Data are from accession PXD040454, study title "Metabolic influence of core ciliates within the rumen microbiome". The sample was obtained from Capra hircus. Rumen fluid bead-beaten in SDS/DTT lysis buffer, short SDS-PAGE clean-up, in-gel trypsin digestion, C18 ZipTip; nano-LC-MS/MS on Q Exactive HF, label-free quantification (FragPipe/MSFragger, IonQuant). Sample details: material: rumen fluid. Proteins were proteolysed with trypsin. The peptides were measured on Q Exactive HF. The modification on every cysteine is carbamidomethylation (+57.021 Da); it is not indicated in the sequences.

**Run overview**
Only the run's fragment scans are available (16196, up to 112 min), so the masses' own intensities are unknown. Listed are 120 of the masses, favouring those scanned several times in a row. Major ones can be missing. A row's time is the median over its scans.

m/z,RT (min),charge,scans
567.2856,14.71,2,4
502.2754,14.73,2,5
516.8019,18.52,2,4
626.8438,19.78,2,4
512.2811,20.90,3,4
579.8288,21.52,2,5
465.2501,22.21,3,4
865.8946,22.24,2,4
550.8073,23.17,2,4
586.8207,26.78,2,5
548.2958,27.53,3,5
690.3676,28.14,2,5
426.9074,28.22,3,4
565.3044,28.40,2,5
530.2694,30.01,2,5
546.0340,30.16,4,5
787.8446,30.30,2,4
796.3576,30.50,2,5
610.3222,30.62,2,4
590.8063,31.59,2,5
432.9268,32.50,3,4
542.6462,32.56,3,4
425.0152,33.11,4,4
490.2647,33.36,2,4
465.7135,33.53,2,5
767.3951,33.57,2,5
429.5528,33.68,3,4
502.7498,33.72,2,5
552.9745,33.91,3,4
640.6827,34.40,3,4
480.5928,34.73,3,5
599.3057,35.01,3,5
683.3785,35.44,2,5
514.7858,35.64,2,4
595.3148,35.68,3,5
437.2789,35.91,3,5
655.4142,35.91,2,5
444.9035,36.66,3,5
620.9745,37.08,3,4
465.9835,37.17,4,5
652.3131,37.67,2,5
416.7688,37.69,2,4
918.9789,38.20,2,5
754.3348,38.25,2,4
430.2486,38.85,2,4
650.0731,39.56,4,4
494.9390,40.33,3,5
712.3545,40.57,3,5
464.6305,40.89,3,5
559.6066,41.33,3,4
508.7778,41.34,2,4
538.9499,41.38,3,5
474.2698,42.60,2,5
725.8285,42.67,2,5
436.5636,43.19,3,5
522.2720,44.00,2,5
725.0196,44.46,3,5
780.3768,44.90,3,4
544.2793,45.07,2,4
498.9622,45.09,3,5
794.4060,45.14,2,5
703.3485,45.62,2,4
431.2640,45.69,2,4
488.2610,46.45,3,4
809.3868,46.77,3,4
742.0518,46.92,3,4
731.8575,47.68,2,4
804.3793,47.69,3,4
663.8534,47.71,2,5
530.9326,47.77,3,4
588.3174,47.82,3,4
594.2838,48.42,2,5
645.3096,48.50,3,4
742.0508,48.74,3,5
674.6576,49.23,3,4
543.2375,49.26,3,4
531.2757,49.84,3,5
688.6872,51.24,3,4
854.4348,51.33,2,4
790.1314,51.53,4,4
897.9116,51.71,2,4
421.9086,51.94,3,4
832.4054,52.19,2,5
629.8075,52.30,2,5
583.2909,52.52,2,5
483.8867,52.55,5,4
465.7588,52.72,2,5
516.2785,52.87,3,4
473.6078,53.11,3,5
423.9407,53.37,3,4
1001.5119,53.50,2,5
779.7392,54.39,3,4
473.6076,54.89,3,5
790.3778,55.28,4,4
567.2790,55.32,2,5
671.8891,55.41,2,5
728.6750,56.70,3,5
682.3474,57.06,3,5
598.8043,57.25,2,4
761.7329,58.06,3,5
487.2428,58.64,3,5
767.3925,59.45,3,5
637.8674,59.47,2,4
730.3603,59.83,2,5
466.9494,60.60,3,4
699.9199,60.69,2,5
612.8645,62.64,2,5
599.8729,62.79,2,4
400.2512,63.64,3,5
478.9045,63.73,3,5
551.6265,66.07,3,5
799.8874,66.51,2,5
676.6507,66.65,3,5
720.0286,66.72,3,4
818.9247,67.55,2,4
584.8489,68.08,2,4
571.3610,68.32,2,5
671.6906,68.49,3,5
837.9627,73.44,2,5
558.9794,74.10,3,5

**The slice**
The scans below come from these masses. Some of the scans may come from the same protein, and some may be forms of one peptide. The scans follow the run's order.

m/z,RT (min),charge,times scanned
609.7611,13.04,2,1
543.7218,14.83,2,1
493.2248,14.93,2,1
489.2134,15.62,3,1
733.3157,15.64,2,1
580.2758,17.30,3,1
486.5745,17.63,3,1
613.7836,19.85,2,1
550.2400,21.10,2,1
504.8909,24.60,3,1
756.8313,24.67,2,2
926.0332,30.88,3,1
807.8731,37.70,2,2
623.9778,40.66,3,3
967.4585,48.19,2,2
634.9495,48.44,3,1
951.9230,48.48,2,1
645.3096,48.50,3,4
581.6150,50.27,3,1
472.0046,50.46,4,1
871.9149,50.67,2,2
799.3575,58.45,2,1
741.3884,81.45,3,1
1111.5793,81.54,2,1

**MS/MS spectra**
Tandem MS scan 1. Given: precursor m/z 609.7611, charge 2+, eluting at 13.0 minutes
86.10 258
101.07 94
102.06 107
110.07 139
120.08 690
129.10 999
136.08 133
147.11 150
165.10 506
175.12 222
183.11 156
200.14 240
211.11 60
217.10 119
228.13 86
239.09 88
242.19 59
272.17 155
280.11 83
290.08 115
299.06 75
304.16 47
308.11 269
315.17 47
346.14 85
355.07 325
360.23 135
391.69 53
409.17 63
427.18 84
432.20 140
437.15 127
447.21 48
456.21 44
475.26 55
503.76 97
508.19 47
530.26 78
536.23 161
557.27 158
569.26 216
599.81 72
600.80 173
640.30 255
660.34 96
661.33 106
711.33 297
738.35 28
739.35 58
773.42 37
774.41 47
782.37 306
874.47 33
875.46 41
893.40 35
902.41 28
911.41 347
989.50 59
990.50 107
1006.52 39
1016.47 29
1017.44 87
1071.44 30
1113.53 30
Fragment annotation:
ion	m/z
y1	175.12
y2	272.17
y3	432.20
y4	569.26
y5	640.30
y6	711.33
y7	782.37
y7 2+	391.69
y8	911.41
y8 2+	456.21
y9	1071.44
y9 2+	536.23
b2	308.11
b3	437.15
b4	508.19
y8-H2O	893.40
y8-H2O 2+	447.21
a2	280.11
int. CE	290.08
imm. E	102.06
imm. H	110.07
imm. F	120.08
Sequences that fit:
1. FCEAAAHCPR [almost certain]
From: Mucin 5B, oligomeric mucus/gel-forming (A0A8C2PP52)
Likely co-fragmented peptide: QVDTLANDKGR [z=2] - b2 228.13, y3 360.23, y4 475.26, y6 660.34, y7 773.42, y8 874.47, y9 989.50

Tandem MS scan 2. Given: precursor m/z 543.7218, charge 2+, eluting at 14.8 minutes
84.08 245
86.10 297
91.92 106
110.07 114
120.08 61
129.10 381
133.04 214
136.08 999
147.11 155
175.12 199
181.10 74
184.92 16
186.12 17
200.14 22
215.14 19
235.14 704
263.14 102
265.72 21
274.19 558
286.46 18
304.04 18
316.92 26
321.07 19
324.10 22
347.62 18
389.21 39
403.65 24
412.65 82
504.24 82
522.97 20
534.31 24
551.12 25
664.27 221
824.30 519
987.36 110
Fragment annotation:
ion	m/z
y1	175.12
y2	274.19
y3	389.21
y4	504.24
y5	664.27
y6	824.30
y6 2+	412.65
y7	987.36
b2	263.14
y6-H2O 2+	403.65
a2	235.14
int. CC	321.07
int. YC	324.10
int. CCDD	551.12
imm. C(cam)	133.04
imm. Y	136.08
Sequences that fit:
1. VYCCDDVR [almost certain]
From: Mucin 5B, oligomeric mucus/gel-forming (A0A8C2PP52)

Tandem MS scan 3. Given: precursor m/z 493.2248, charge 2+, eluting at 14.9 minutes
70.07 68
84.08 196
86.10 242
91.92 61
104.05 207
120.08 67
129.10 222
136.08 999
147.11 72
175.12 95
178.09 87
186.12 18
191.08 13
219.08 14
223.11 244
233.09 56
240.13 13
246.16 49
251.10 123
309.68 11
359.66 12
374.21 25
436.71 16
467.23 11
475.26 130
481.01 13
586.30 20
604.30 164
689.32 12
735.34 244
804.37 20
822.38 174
Fragment annotation:
ion	m/z
y1	175.12
y2	246.16
y3	374.21
y4	475.26
y5	604.30
y6	735.34
y7	822.38
b2	251.10
y5-H2O	586.30
y6-NH3 2+	359.66
y7-H2O	804.37
b2-H2O	233.09
a2	223.11
int. SM-CO	191.08
int. SM	219.08
imm. M	104.05
imm. Y	136.08
Sequences that fit:
1. YSMETQAR [almost certain]
From: Mucin 5B, oligomeric mucus/gel-forming (A0A8C2PP52)

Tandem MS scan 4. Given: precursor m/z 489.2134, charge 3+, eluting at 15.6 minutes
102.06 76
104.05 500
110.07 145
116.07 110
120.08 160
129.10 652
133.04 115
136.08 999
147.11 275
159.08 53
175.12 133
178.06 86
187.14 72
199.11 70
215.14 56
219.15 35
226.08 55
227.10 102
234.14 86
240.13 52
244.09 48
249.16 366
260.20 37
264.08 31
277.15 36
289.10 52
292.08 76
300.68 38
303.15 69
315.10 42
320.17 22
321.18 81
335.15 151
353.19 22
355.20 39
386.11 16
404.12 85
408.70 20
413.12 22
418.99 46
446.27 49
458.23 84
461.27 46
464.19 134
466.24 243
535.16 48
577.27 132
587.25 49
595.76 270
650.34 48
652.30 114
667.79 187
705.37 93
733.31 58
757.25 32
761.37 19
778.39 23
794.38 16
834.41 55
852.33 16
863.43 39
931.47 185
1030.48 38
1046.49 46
Fragment annotation:
ion	m/z
y1	175.12
y2	335.15
y3	464.19
y4	577.27
y5	705.37
y5 2+	353.19
y6	834.41
y7	931.47
y7 2+	466.24
y8	1046.49
y10 2+	667.79
b2	292.08
b4	535.16
y6-H2O 2+	408.70
a2	264.08
parent 2+	733.31
int. PEK	355.20
int. CQD	404.12
imm. E	102.06
imm. M	104.05
imm. C(cam)	133.04
Sequences that fit:
1. MCQDPEKIECR [almost certain]
From: Mucin 5B, oligomeric mucus/gel-forming (A0A8C2PP52)
Likely co-fragmented peptide: YICDHQDTLSSK [z=3] - y1 147.11, y2 234.14, b2 277.15, y3 321.18, y6 650.34, y7 778.39, y9 1030.48

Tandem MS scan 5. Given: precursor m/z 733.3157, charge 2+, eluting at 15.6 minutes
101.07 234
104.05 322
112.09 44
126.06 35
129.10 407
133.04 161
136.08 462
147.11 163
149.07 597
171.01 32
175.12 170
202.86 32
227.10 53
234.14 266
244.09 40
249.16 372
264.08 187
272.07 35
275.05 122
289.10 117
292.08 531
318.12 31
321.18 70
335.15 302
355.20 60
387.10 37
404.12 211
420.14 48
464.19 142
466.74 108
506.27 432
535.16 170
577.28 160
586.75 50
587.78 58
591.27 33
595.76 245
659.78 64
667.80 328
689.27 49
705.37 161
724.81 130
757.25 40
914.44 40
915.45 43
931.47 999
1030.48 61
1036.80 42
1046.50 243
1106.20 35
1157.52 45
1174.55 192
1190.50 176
Same neutral mass as scan 4, at another charge and at about the same time. Shared peaks include scan 4's y1, y2, y3, y4, y5, y7, y8 and y10 2+.
Fragment annotation:
ion	m/z
y1	175.12
y2	335.15
y3	464.19
y4	577.28
y5	705.37
y7	931.47
y8	1046.50
y9	1174.55
y9 2+	587.78
y10 2+	667.80
b2	292.08
b3	420.14
b4	535.16
y2-NH3	318.12
y7-NH3	914.44
y9-NH3	1157.52
a2	264.08
int. PE	227.10
int. QD	244.09
int. CQ	289.10
int. PEK	355.20
int. CQD	404.12
imm. Q	101.07
imm. M	104.05
imm. R-NH3	112.09
imm. C(cam)	133.04
Sequences that fit:
1. MCQDPEKIECR [almost certain]
From: Mucin 5B, oligomeric mucus/gel-forming (A0A8C2PP52)
Likely co-fragmented peptide: YICDHQDTLSSK [z=2] - y1 147.11, y2 234.14, y3 321.18, b5 689.27, y8 915.45, y9 1030.48, y10 1190.50

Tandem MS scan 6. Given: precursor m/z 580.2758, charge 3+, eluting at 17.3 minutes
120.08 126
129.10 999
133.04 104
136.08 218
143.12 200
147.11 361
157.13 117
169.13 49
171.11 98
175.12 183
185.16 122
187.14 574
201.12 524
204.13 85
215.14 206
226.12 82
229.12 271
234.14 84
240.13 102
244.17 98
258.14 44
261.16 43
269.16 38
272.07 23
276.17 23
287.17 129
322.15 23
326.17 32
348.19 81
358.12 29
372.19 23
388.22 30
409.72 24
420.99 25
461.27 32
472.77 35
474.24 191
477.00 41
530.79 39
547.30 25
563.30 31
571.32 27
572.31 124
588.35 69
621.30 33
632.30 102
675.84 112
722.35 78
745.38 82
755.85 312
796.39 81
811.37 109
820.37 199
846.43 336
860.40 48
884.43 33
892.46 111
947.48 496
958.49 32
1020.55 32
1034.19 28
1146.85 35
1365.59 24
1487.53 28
Fragment annotation:
ion	m/z
y1	147.11
y2	234.14
y3	348.19
y4	461.27
y5	621.30
y6	722.35
y8	892.46
y9	1020.55
y12 2+	675.84
y13 2+	755.85
y14 2+	820.37
b2	229.12
y1-H2O	129.10
y14-H2O 2+	811.37
a2	201.12
int. QDK	372.19
imm. C(cam)	133.04
Sequences that fit:
1. VECSQDKGLTCLNSK [almost certain]
From: Mucin 5B, oligomeric mucus/gel-forming (A0A8C2PP52)

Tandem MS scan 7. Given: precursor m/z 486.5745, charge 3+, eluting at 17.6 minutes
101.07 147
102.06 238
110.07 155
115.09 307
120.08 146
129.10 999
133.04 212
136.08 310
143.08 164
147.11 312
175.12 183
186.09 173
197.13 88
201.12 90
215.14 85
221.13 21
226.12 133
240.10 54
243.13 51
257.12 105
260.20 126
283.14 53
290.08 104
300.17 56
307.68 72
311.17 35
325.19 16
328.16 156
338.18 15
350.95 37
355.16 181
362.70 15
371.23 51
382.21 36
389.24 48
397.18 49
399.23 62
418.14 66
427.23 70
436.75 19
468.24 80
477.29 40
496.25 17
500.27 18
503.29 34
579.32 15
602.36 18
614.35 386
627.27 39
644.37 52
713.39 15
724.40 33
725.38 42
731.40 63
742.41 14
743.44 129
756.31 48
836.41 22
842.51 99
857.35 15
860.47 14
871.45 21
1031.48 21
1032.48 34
Fragment annotation:
ion	m/z
y1	147.11
y2	260.20
y3	389.24
y5	614.35
y5 2+	307.68
y6	742.41
y7	871.45
y8	1031.48
b2	143.08
b4	257.12
b5	328.16
b6	427.23
y1-H2O	129.10
y3-H2O	371.23
y4-NH3	500.27
y6-H2O	724.40
y6-NH3	725.38
y6-H2O 2+	362.70
a2	115.09
a5	300.17
a6	399.23
int. AGG	186.09
int. EQP	355.16
int. CEQ	418.14
int. PQEI	468.24
imm. Q	101.07
imm. E	102.06
imm. C(cam)	133.04
Sequences that fit:
1. AAGGAVCEQPQEIK [almost certain]
From: Mucin 5B, oligomeric mucus/gel-forming (A0A8C2PP52)

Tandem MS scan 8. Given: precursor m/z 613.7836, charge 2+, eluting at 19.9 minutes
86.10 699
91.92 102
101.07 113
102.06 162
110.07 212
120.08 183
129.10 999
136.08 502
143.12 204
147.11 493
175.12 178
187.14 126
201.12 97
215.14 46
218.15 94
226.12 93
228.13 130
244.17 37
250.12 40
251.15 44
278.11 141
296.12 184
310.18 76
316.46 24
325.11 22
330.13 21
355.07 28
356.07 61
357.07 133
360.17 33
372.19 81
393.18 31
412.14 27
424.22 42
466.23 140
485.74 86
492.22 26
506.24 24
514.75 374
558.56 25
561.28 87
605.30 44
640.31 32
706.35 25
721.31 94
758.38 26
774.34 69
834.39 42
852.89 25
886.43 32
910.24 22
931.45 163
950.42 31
Fragment annotation:
ion	m/z
y1	147.11
y2	310.18
y3	424.22
y4	561.28
y5	721.31
y6	834.39
y7	931.45
y7 2+	466.23
y8 2+	514.75
b3	296.12
b4	393.18
y1-H2O	129.10
y8-NH3 2+	506.24
b3-H2O	278.11
int. CHN	412.14
imm. L/I	86.10
imm. Q	101.07
imm. H	110.07
imm. Y	136.08
Sequences that fit:
1. [Gln->pyro-Glu]-QSPPLCHNYK [almost certain]
From: Mucin 5B, oligomeric mucus/gel-forming (A0A8C2PP52)

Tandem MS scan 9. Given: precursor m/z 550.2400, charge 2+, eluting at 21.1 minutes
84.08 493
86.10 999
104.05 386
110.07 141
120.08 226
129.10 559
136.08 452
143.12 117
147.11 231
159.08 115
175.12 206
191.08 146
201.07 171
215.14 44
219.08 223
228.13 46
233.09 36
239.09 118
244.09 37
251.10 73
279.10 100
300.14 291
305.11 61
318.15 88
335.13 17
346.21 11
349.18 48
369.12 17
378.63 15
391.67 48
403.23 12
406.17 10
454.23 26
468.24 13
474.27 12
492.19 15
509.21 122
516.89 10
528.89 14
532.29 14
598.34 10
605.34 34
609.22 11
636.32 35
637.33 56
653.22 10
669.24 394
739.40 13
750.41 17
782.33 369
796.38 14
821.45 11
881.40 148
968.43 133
Fragment annotation:
ion	m/z
y1	175.12
y3	349.18
y4	509.21
y5	669.24
y5 2+	335.13
y6	782.33
y6 2+	391.67
y7	881.40
y8	968.43
b2	219.08
b3	318.15
y4-NH3	492.19
b2-H2O	201.07
b3-H2O	300.14
a2	191.08
imm. L/I	86.10
imm. M	104.05
Sequences that fit:
1. MSVLCCSSR [almost certain]
From: Mucin 5B, oligomeric mucus/gel-forming (A0A8C2PP52)

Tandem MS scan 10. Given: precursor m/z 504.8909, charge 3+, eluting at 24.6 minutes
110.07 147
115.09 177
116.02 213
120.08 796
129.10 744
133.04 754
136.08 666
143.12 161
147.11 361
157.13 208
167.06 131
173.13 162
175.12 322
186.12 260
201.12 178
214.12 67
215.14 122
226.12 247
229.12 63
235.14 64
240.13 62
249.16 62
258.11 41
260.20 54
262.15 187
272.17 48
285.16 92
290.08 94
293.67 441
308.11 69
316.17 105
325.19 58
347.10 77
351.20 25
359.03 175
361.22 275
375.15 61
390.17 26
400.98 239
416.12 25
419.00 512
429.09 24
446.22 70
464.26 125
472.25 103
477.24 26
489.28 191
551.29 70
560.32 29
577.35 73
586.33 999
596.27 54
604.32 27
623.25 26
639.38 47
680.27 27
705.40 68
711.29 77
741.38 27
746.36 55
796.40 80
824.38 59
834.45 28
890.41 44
Fragment annotation:
ion	m/z
y1	175.12
y2	262.15
y3	361.22
y4	489.28
y5	586.33
y5 2+	293.67
y6	746.36
y8	890.41
b5	623.25
b6	680.27
y4-NH3	472.25
y5-NH3 2+	285.16
b3-H2O	316.17
int. PQV	325.19
int. CEG	347.10
imm. F	120.08
imm. C(cam)	133.04
Sequences that fit:
1. VSFCEGSCPQVSR [almost certain]
From: Mucin 5B, oligomeric mucus/gel-forming (A0A8C2PP52)

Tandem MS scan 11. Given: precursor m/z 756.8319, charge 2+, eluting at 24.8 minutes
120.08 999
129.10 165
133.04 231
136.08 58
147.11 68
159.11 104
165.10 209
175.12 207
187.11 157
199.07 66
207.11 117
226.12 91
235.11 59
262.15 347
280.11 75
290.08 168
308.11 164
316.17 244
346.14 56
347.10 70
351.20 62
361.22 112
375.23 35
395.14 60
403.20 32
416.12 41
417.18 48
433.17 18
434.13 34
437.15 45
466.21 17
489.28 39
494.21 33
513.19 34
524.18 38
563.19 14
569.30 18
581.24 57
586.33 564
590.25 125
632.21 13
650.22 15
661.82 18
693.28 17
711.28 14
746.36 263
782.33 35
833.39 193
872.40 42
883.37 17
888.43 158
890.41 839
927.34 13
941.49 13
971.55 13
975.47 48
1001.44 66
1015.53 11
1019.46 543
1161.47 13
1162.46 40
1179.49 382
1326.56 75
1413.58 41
The same neutral mass as scan 10, at another charge and at about the same time. Recurring here: scan 10's y1, y2, y3, y4, y5, y6 and y8.
Fragment annotation:
ion	m/z
y1	175.12
y2	262.15
y3	361.22
y4	489.28
y5	586.33
y6	746.36
y7	833.39
y8	890.41
y9	1019.46
y10	1179.49
y10 2+	590.25
y11	1326.56
y12	1413.58
b2	187.11
b4	494.21
b8	927.34
y5-NH3	569.30
y8-H2O	872.40
y9-H2O	1001.44
y10-H2O	1161.47
y10-NH3	1162.46
y10-H2O 2+	581.24
b3-H2O	316.17
a2	159.11
a4	466.21
int. SF-CO	207.11
int. PQ	226.12
int. SF	235.11
int. FC-CO	280.11
int. CE	290.08
int. FC	308.11
int. CEG	347.10
int. SFC	395.14
int. CEGS	434.13
int. FCE	437.15
int. SFCE	524.18
imm. F	120.08
imm. C(cam)	133.04
Sequences that fit:
1. VSFCEGSCPQVSR [almost certain]
From: Mucin 5B, oligomeric mucus/gel-forming (A0A8C2PP52)

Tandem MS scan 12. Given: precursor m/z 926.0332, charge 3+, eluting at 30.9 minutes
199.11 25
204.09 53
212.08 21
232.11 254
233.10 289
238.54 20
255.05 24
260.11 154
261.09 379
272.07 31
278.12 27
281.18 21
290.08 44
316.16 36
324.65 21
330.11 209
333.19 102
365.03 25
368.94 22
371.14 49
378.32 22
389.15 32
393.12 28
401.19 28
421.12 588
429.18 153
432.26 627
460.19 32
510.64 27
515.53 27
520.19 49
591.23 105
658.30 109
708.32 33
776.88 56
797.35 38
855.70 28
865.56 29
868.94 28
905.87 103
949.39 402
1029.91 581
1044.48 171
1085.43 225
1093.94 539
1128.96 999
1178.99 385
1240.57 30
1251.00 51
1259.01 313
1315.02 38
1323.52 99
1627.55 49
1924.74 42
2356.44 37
Fragment annotation:
ion	m/z
y3	333.19
y4	432.26
y9	1044.48
y11 2+	658.30
y13 2+	797.35
y15 2+	905.87
y16 2+	949.39
y19 2+	1128.96
b2	261.09
b3	421.12
b4	520.19
b5	591.23
y3-NH3	316.16
a2	233.10
a3	393.12
int. CV-CO	232.11
int. CV	260.11
int. EC-H2O	272.07
int. NY	278.12
int. EC	290.08
int. ECV-H2O	371.14
int. ECV	389.15
int. ECVA	460.19
Sequences that fit:
1. MECVAQCSGCYDRDGNYYDVGTR [almost certain]
From: Mucin 5B, oligomeric mucus/gel-forming (A0A8C2PP52)

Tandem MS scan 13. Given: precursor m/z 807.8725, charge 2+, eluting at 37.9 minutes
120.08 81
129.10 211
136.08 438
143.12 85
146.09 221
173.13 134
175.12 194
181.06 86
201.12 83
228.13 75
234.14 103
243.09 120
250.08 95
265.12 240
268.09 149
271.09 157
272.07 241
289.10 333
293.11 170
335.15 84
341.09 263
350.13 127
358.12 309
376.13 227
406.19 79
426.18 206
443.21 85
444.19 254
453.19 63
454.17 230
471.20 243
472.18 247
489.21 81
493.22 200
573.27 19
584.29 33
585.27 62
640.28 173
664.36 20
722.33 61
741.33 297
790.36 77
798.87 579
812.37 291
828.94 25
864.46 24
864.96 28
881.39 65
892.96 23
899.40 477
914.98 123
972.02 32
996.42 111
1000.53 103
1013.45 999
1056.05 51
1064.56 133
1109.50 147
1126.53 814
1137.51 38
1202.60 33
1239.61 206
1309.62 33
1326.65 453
Fragment annotation:
ion	m/z
y1	175.12
y2	335.15
y3	406.19
y4	493.22
y5	640.28
y6	741.33
y7	812.37
y8	899.40
y9	1013.45
y10	1126.53
y11	1239.61
y12	1326.65
b2	289.10
b3	376.13
b4	489.21
y8-H2O	881.39
y9-NH3	996.42
y10-NH3	1109.50
y12-NH3	1309.62
b2-H2O	271.09
b2-NH3	272.07
b3-H2O	358.12
b4-H2O	471.20
b4-NH3	472.18
b5-H2O	584.29
b5-NH3	585.27
parent-H2O 2+	798.87
int. SI-CO	173.13
int. SI	201.12
int. IN	228.13
imm. F	120.08
Sequences that fit:
1. QCSIINSATFSACR [almost certain]
From: Mucin 5B, oligomeric mucus/gel-forming (A0A8C2PP52)

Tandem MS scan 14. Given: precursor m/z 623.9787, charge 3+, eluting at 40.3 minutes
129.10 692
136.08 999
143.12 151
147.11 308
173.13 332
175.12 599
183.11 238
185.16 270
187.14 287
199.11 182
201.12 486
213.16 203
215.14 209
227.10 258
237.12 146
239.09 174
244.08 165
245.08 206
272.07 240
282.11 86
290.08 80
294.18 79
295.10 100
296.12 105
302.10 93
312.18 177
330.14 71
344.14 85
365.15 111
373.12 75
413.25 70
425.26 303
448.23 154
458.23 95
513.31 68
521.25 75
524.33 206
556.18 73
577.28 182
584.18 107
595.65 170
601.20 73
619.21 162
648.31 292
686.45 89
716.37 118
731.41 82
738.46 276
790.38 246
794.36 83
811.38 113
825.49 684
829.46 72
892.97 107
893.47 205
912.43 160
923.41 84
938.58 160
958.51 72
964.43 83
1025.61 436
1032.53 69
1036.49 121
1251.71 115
Fragment annotation:
ion	m/z
y1	175.12
y3	448.23
y4	577.28
y5	648.31
y6	811.38
y7	912.43
b7	829.46
b8	958.51
imm. Y	136.08
Sequences that fit:
1. KVLCQSLETYAELCR [almost certain]
From: Mucin 5B, oligomeric mucus/gel-forming (A0A8C2PP52)

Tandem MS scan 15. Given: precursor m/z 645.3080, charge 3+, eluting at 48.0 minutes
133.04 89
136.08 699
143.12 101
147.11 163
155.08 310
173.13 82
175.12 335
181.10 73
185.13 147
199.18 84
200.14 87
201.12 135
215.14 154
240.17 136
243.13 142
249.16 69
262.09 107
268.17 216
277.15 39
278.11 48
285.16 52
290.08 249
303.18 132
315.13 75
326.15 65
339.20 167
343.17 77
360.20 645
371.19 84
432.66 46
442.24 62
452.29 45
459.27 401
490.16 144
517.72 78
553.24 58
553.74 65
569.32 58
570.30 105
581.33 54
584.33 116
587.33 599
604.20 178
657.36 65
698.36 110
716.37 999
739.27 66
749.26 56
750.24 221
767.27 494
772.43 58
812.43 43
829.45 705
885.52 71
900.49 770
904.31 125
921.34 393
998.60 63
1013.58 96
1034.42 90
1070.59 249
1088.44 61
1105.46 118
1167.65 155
Fragment annotation:
ion	m/z
y1	175.12
y2	303.18
y3	360.20
y4	459.27
y5	587.33
y6	716.37
y7	829.45
y8	900.49
y9	1013.58
y10	1070.59
y11	1167.65
y11 2+	584.33
b2	290.08
b4	490.16
b5	604.20
b6	767.27
b8	921.34
b9	1034.42
b10	1105.46
y3-NH3	343.17
y4-NH3	442.24
y5-NH3	570.30
y6-H2O	698.36
y7-NH3	812.43
b6-H2O	749.26
b6-NH3	750.24
b8-NH3	904.31
b10-NH3	1088.44
a1	133.04
a2	262.09
a6	739.27
int. PG	155.08
int. LA	185.13
int. LE-CO	215.14
int. LE	243.13
int. PGL	268.17
int. NY	278.11
int. QVG	285.16
int. AEN	315.13
int. PGLA	339.20
int. LEQ	371.19
int. PGLAL	452.29
int. PGLALE	581.33
imm. Y	136.08
Sequences that fit:
1. CEAENYPGLALEQVGQR [almost certain]
From: Mucin 5B, oligomeric mucus/gel-forming (A0A8C2PP52)

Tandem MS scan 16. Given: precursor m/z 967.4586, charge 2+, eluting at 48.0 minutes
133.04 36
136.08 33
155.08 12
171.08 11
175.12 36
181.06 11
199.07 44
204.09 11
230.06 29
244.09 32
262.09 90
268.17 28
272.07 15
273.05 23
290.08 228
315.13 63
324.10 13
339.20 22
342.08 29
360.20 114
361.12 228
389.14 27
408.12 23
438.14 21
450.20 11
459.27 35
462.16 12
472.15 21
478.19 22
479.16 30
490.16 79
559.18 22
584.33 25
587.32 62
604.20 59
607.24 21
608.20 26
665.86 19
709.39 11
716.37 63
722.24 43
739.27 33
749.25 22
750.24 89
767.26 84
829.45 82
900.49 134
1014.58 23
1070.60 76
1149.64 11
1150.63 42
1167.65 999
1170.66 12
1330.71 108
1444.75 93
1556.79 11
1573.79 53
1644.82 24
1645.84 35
The same neutral mass as scan 15, in a different charge state and at about the same time. The peaks in common include that scan's y4, y5, y6, y7, y8, y10, y11 and y11 2+.
Fragment annotation:
ion	m/z
y1	175.12
y3	360.20
y4	459.27
y5	587.32
y6	716.37
y7	829.45
y8	900.49
y10	1070.60
y11	1167.65
y11 2+	584.33
y12	1330.71
y12 2+	665.86
y13	1444.75
y14	1573.79
y15	1644.82
b2	290.08
b3	361.12
b4	490.16
b5	604.20
b6	767.26
y11-H2O	1149.64
y11-NH3	1150.63
b2-H2O	272.07
b4-H2O	472.15
b6-H2O	749.25
b6-NH3	750.24
a1	133.04
a2	262.09
a4	462.16
a6	739.27
int. PG	155.08
int. EN	244.09
int. PGL	268.17
int. AEN	315.13
int. PGLA	339.20
int. AENY	478.19
imm. Y	136.08
y15 isotope	1645.84
Sequences that fit:
1. CEAENYPGLALEQVGQR [almost certain]
From: Mucin 5B, oligomeric mucus/gel-forming (A0A8C2PP52)

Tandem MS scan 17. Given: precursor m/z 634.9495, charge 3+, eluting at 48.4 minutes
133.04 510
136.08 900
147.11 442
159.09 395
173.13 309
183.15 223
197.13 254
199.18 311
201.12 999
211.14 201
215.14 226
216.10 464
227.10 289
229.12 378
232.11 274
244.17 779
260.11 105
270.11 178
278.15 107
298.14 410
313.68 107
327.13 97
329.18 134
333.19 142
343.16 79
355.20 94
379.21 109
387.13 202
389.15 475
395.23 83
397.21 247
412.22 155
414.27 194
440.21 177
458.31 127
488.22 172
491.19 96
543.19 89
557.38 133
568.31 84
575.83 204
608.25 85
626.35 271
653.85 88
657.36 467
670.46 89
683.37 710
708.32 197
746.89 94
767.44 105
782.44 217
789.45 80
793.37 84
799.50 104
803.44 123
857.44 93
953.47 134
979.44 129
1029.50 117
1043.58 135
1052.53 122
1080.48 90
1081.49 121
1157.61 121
Fragment annotation:
ion	m/z
y1	147.11
y2	244.17
y4	414.27
y6	626.35
y6 2+	313.68
y7	683.37
y8	782.44
y10	1029.50
y13 2+	708.32
b2	229.12
b3	389.15
b4	488.22
a2	201.12
int. GPD	270.11
int. GPDG	327.13
int. PEC	387.13
imm. C(cam)	133.04
Sequences that fit:
1. DICVPECSCVGPDGLPK [almost certain]
From: Mucin 5B, oligomeric mucus/gel-forming (A0A8C2PP52)

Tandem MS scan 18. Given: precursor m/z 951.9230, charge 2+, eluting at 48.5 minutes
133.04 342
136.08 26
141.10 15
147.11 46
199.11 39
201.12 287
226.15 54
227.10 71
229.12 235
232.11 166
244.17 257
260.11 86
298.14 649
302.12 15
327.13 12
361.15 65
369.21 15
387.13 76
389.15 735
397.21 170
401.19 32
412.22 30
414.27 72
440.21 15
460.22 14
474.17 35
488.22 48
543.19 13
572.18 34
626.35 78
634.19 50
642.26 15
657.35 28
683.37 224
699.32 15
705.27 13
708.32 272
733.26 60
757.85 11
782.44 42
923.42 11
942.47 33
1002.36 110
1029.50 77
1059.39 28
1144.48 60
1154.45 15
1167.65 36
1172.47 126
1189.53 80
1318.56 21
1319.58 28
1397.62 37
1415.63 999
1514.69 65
The same neutral mass as scan 17, at another charge and at about the same time. The peaks in common include scan 17's y1, y2, y4, y6, y7, y8, y10 and y13 2+.
Fragment annotation:
ion	m/z
y1	147.11
y2	244.17
y4	414.27
y6	626.35
y7	683.37
y8	782.44
y9	942.47
y10	1029.50
y11	1189.53
y13	1415.63
y13 2+	708.32
y14	1514.69
y14 2+	757.85
b2	229.12
b3	389.15
b4	488.22
y2-H2O	226.15
y13-H2O	1397.62
y13-H2O 2+	699.32
a2	201.12
a3	361.15
a4	460.22
int. PE-CO	199.11
int. PE	227.10
int. CV-CO	232.11
int. CV	260.11
int. GPDG	327.13
int. PEC	387.13
int. PECS	474.17
int. PECSC	634.19
int. PECSCV	733.26
imm. C(cam)	133.04
Sequences that fit:
1. DICVPECSCVGPDGLPK [almost certain]
From: Mucin 5B, oligomeric mucus/gel-forming (A0A8C2PP52)

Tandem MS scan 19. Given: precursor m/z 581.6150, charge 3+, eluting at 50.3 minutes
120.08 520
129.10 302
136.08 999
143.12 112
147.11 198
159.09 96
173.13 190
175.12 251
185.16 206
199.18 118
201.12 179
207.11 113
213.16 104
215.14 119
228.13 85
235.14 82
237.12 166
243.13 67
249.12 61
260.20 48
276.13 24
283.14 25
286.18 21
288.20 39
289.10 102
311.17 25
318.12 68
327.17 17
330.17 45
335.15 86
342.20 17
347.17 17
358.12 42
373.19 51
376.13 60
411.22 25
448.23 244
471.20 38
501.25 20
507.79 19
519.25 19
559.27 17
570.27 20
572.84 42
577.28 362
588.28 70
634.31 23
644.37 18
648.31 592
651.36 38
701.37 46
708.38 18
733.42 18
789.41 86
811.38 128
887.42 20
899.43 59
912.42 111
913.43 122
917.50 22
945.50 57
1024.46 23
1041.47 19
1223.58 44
Fragment annotation:
ion	m/z
y1	175.12
y2	335.15
y3	448.23
y4	577.28
y5	648.31
y6	811.38
y7	912.42
y8	1041.47
b2	213.16
b3	373.19
b4	501.25
b5	588.28
b6	701.37
y2-NH3	318.12
y4-H2O	559.27
y10-H2O	1223.58
b5-H2O	570.27
a2	185.16
int. SL-CO	173.13
int. SL	201.12
int. LE-CO	215.14
int. LE	243.13
int. CQ	289.10
int. SLE	330.17
int. CQS-H2O	358.12
int. CQS	376.13
imm. Y	136.08
y7 isotope	913.43
Sequences that fit:
1. VLCQSLETYAELCR via the M+1 peak [almost certain]
From: Mucin 5B, oligomeric mucus/gel-forming (A0A8C2PP52)

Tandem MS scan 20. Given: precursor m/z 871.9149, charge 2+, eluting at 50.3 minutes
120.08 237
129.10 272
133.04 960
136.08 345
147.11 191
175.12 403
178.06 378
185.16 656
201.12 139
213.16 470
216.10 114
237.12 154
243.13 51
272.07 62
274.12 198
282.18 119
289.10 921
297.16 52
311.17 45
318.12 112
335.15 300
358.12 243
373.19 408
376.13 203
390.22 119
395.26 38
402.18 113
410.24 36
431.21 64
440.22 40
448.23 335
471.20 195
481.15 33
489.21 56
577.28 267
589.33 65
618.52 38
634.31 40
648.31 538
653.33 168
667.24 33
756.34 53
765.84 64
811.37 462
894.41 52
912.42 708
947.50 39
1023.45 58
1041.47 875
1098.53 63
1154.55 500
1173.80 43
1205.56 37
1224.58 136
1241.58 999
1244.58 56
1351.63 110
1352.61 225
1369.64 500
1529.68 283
Fragment annotation:
ion	m/z
y1	175.12
y2	335.15
y3	448.23
y4	577.28
y5	648.31
y6	811.37
y7	912.42
y8	1041.47
y9	1154.55
y10	1241.58
y11	1369.64
y12	1529.68
b2	213.16
b3	373.19
y2-NH3	318.12
y3-NH3	431.21
y7-H2O	894.41
y8-H2O	1023.45
y11-H2O	1351.63
y11-NH3	1352.61
y12-H2O 2+	756.34
a2	185.16
int. SL	201.12
int. QS	216.10
int. LE	243.13
int. LC	274.12
int. CQ	289.10
int. CQS-H2O	358.12
int. CQS	376.13
int. LCQ	402.18
int. LCQS	489.21
imm. C(cam)	133.04
imm. Y	136.08
Sequences that fit:
1. VLCQSLETYAELCR via the M+1 peak [almost certain]
From: Mucin 5B, oligomeric mucus/gel-forming (A0A8C2PP52)

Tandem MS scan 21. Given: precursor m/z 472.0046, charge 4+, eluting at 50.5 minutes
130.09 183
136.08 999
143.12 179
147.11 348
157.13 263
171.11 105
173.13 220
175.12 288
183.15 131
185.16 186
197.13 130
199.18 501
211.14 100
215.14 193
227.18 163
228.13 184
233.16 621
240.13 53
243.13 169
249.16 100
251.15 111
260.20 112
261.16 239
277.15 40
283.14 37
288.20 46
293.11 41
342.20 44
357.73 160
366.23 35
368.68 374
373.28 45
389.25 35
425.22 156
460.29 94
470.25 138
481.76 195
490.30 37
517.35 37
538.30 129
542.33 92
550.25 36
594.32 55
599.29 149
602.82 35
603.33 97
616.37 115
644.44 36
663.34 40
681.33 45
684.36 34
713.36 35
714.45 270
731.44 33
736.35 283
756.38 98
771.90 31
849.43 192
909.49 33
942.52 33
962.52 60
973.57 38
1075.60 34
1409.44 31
Fragment annotation:
ion	m/z
y1	175.12
y4	470.25
y5	599.29
y6	736.35
y6 2+	368.68
y7	849.43
y7 2+	425.22
y8	962.52
y8 2+	481.76
y9	1075.60
y9 2+	538.30
y10 2+	602.82
y11 2+	684.36
y13 2+	756.38
b2	261.16
b6-H2O	663.34
a2	233.16
int. LG-CO	143.12
int. LG	171.11
int. LI-CO	199.18
int. EL-CO	215.14
int. LI	227.18
int. EL	243.13
int. LH	251.15
int. YE	293.11
imm. Y	136.08
Sequences that fit:
1. IFLGSYELILHEGTHR [almost certain]
From: Mucin 5B, oligomeric mucus/gel-forming (A0A8C2PP52)

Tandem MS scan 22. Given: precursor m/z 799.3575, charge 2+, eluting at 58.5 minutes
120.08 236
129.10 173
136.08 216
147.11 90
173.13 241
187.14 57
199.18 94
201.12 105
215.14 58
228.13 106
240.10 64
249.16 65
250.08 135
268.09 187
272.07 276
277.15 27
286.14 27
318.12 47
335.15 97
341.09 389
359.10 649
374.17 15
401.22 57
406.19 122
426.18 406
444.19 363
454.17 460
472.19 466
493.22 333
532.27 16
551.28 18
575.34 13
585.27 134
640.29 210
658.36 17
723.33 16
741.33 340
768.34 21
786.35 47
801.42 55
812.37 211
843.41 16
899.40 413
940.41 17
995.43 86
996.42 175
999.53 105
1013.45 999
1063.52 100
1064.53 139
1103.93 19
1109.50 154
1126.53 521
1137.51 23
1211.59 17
Relative to scan 13, the neutral mass is about 17.03 Da lighter. The peaks in common include scan 13's y3, y4, y5, y6, y7, y8, y9 and y10. Moved by the same mass: scan 13's b2 to 272.07, b3 to 359.10, b4 to 472.19.
Fragment annotation:
ion	m/z
y2	335.15
y3	406.19
y4	493.22
y5	640.29
y6	741.33
y7	812.37
y8	899.40
y9	1013.45
y10	1126.53
b2	272.07
b3	359.10
b4	472.19
b5	585.27
b7	786.35
y2-NH3	318.12
y6-H2O	723.33
y9-H2O	995.43
y9-NH3	996.42
y10-NH3	1109.50
b3-H2O	341.09
b4-H2O	454.17
b7-H2O	768.34
b9-H2O	940.41
a4	444.19
int. SI-CO	173.13
int. SI	201.12
int. IN	228.13
int. NSAT	374.17
imm. F	120.08
Sequences that fit:
1. [Gln->pyro-Glu]-QCSIINSATFSACR [almost certain]
From: Mucin 5B, oligomeric mucus/gel-forming (A0A8C2PP52)

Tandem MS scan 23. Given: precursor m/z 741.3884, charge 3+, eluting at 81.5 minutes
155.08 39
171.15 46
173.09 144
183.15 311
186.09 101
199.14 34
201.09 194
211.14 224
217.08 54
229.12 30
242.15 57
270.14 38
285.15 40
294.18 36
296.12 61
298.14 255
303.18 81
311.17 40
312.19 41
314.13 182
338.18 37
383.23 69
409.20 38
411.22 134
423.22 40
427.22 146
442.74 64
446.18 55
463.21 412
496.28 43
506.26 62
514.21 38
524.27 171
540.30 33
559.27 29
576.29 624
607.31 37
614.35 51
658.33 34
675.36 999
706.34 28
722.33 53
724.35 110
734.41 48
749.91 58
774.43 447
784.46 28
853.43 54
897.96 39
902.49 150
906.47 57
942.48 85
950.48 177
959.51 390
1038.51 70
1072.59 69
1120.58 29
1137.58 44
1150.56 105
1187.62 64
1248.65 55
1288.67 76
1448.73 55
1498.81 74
Fragment annotation:
ion	m/z
y2	303.18
y3	463.21
y4	576.29
y5	675.36
y5 2+	338.18
y6	774.43
y7	902.49
y8	959.51
y9	1072.59
y10	1187.62
y11	1288.67
y13	1498.81
y13 2+	749.91
y16 2+	906.47
b2	201.09
b3	298.14
b4	411.22
b7	724.35
b11	1150.56
b14	1448.73
y3-NH3	446.18
y4-NH3	559.27
y5-NH3	658.33
y8-NH3	942.48
y16-NH3 2+	897.96
b7-H2O	706.34
a2	173.09
a3	270.14
a4	383.23
int. VV-CO	171.15
int. PL-CO	183.15
int. GQ	186.09
int. VV	199.14
int. PL	211.14
int. DT	217.08
int. DL	229.12
int. GQV	285.15
int. TPL-H2O	294.18
int. PDT-H2O	296.12
int. TPL	312.19
int. PDT	314.13
int. PLPD	423.22
int. LPDT	427.22
int. PLPDT	524.27
int. PLTDL	540.30
Sequences that fit:
1. AEPLPDTPLTDLGQVVLCQR [almost certain]
From: Mucin 5B, oligomeric mucus/gel-forming (A0A8C2PP52)

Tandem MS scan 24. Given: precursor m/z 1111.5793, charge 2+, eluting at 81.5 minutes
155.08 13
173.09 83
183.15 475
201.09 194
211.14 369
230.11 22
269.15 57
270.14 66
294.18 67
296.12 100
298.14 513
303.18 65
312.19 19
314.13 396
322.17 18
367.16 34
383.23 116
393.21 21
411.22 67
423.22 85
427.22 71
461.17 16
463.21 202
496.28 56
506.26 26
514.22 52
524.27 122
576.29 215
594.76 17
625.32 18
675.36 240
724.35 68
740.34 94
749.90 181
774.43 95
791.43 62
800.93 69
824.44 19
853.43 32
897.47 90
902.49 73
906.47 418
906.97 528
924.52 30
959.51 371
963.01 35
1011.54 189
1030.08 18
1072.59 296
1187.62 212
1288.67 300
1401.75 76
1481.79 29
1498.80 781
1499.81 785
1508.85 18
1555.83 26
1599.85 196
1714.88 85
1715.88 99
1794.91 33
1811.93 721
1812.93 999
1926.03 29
Same neutral mass as scan 23, in a different charge state and at about the same time. Recurring here: that scan's y7, y8, y9, y10, y11, y13, y13 2+ and y16 2+.
Fragment annotation:
ion	m/z
y2	303.18
y3	463.21
y4	576.29
y5	675.36
y6	774.43
y7	902.49
y8	959.51
y9	1072.59
y10	1187.62
y11	1288.67
y12	1401.75
y13	1498.80
y13 2+	749.90
y14	1599.85
y15	1714.88
y16	1811.93
y16 2+	906.47
y17 2+	963.01
y18 2+	1011.54
b2	201.09
b3	298.14
b4	411.22
b7	724.35
y14-H2O 2+	791.43
y16-NH3	1794.91
y16-H2O 2+	897.47
b4-H2O	393.21
a2	173.09
a3	270.14
a4	383.23
int. PL-CO	183.15
int. PL	211.14
int. TPL-H2O	294.18
int. PDT-H2O	296.12
int. TPL	312.19
int. PDT	314.13
int. PLPD	423.22
int. LPDT	427.22
int. PLPDT	524.27
int. PDTPLT	625.32
y16 2+ isotope	906.97
y13 isotope	1499.81
y15 isotope	1715.88
y16 isotope	1812.93
Sequences that fit:
1. AEPLPDTPLTDLGQVVLCQR [almost certain]
From: Mucin 5B, oligomeric mucus/gel-forming (A0A8C2PP52)

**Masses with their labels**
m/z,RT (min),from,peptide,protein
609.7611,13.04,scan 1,FCEAAAHCPR,"Mucin 5B, oligomeric mucus/gel-forming (A0A8C2PP52)"
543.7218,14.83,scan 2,VYCCDDVR,"Mucin 5B, oligomeric mucus/gel-forming (A0A8C2PP52)"
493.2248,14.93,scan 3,YSMETQAR,"Mucin 5B, oligomeric mucus/gel-forming (A0A8C2PP52)"
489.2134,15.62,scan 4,MCQDPEKIECR,"Mucin 5B, oligomeric mucus/gel-forming (A0A8C2PP52)"
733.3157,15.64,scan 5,MCQDPEKIECR,"Mucin 5B, oligomeric mucus/gel-forming (A0A8C2PP52)"
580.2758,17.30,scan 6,VECSQDKGLTCLNSK,"Mucin 5B, oligomeric mucus/gel-forming (A0A8C2PP52)"
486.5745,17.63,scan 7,AAGGAVCEQPQEIK,"Mucin 5B, oligomeric mucus/gel-forming (A0A8C2PP52)"
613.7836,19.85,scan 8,[Gln->pyro-Glu]-QSPPLCHNYK,"Mucin 5B, oligomeric mucus/gel-forming (A0A8C2PP52)"
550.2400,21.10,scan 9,MSVLCCSSR,"Mucin 5B, oligomeric mucus/gel-forming (A0A8C2PP52)"
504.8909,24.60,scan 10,VSFCEGSCPQVSR,"Mucin 5B, oligomeric mucus/gel-forming (A0A8C2PP52)"
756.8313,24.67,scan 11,VSFCEGSCPQVSR,"Mucin 5B, oligomeric mucus/gel-forming (A0A8C2PP52)"
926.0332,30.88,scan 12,MECVAQCSGCYDRDGNYYDVGTR,"Mucin 5B, oligomeric mucus/gel-forming (A0A8C2PP52)"
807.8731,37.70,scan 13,QCSIINSATFSACR,"Mucin 5B, oligomeric mucus/gel-forming (A0A8C2PP52)"
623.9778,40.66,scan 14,KVLCQSLETYAELCR,"Mucin 5B, oligomeric mucus/gel-forming (A0A8C2PP52)"
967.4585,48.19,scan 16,CEAENYPGLALEQVGQR,"Mucin 5B, oligomeric mucus/gel-forming (A0A8C2PP52)"
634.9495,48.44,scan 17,DICVPECSCVGPDGLPK,"Mucin 5B, oligomeric mucus/gel-forming (A0A8C2PP52)"
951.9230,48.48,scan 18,DICVPECSCVGPDGLPK,"Mucin 5B, oligomeric mucus/gel-forming (A0A8C2PP52)"
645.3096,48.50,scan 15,CEAENYPGLALEQVGQR,"Mucin 5B, oligomeric mucus/gel-forming (A0A8C2PP52)"
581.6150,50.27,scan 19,VLCQSLETYAELCR via the M+1 peak,"Mucin 5B, oligomeric mucus/gel-forming (A0A8C2PP52)"
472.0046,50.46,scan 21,IFLGSYELILHEGTHR,"Mucin 5B, oligomeric mucus/gel-forming (A0A8C2PP52)"
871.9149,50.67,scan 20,VLCQSLETYAELCR via the M+1 peak,"Mucin 5B, oligomeric mucus/gel-forming (A0A8C2PP52)"
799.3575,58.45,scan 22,[Gln->pyro-Glu]-QCSIINSATFSACR,"Mucin 5B, oligomeric mucus/gel-forming (A0A8C2PP52)"
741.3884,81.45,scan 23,AEPLPDTPLTDLGQVVLCQR,"Mucin 5B, oligomeric mucus/gel-forming (A0A8C2PP52)"
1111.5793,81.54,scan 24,AEPLPDTPLTDLGQVVLCQR,"Mucin 5B, oligomeric mucus/gel-forming (A0A8C2PP52)"

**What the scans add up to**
- Scans 1, 2, 3, 4, 5, 6, 7, 8, 9, 10, 11, 12, 13, 14, 15, 16, 17, 18, 19, 20, 21, 22, 23 and 24: 17 peptides of Mucin 5B, oligomeric mucus/gel-forming (A0A8C2PP52). These scans cover residues 872-887, 1000-1013, 1128-1150, 1313-1337, 1381-1389, 1472-1502, 1743-1753, 1798-1805, 2037-2056, 2468-2477, 2648-2662, 2726-2742 and 3000-3020 of its 3085 residues.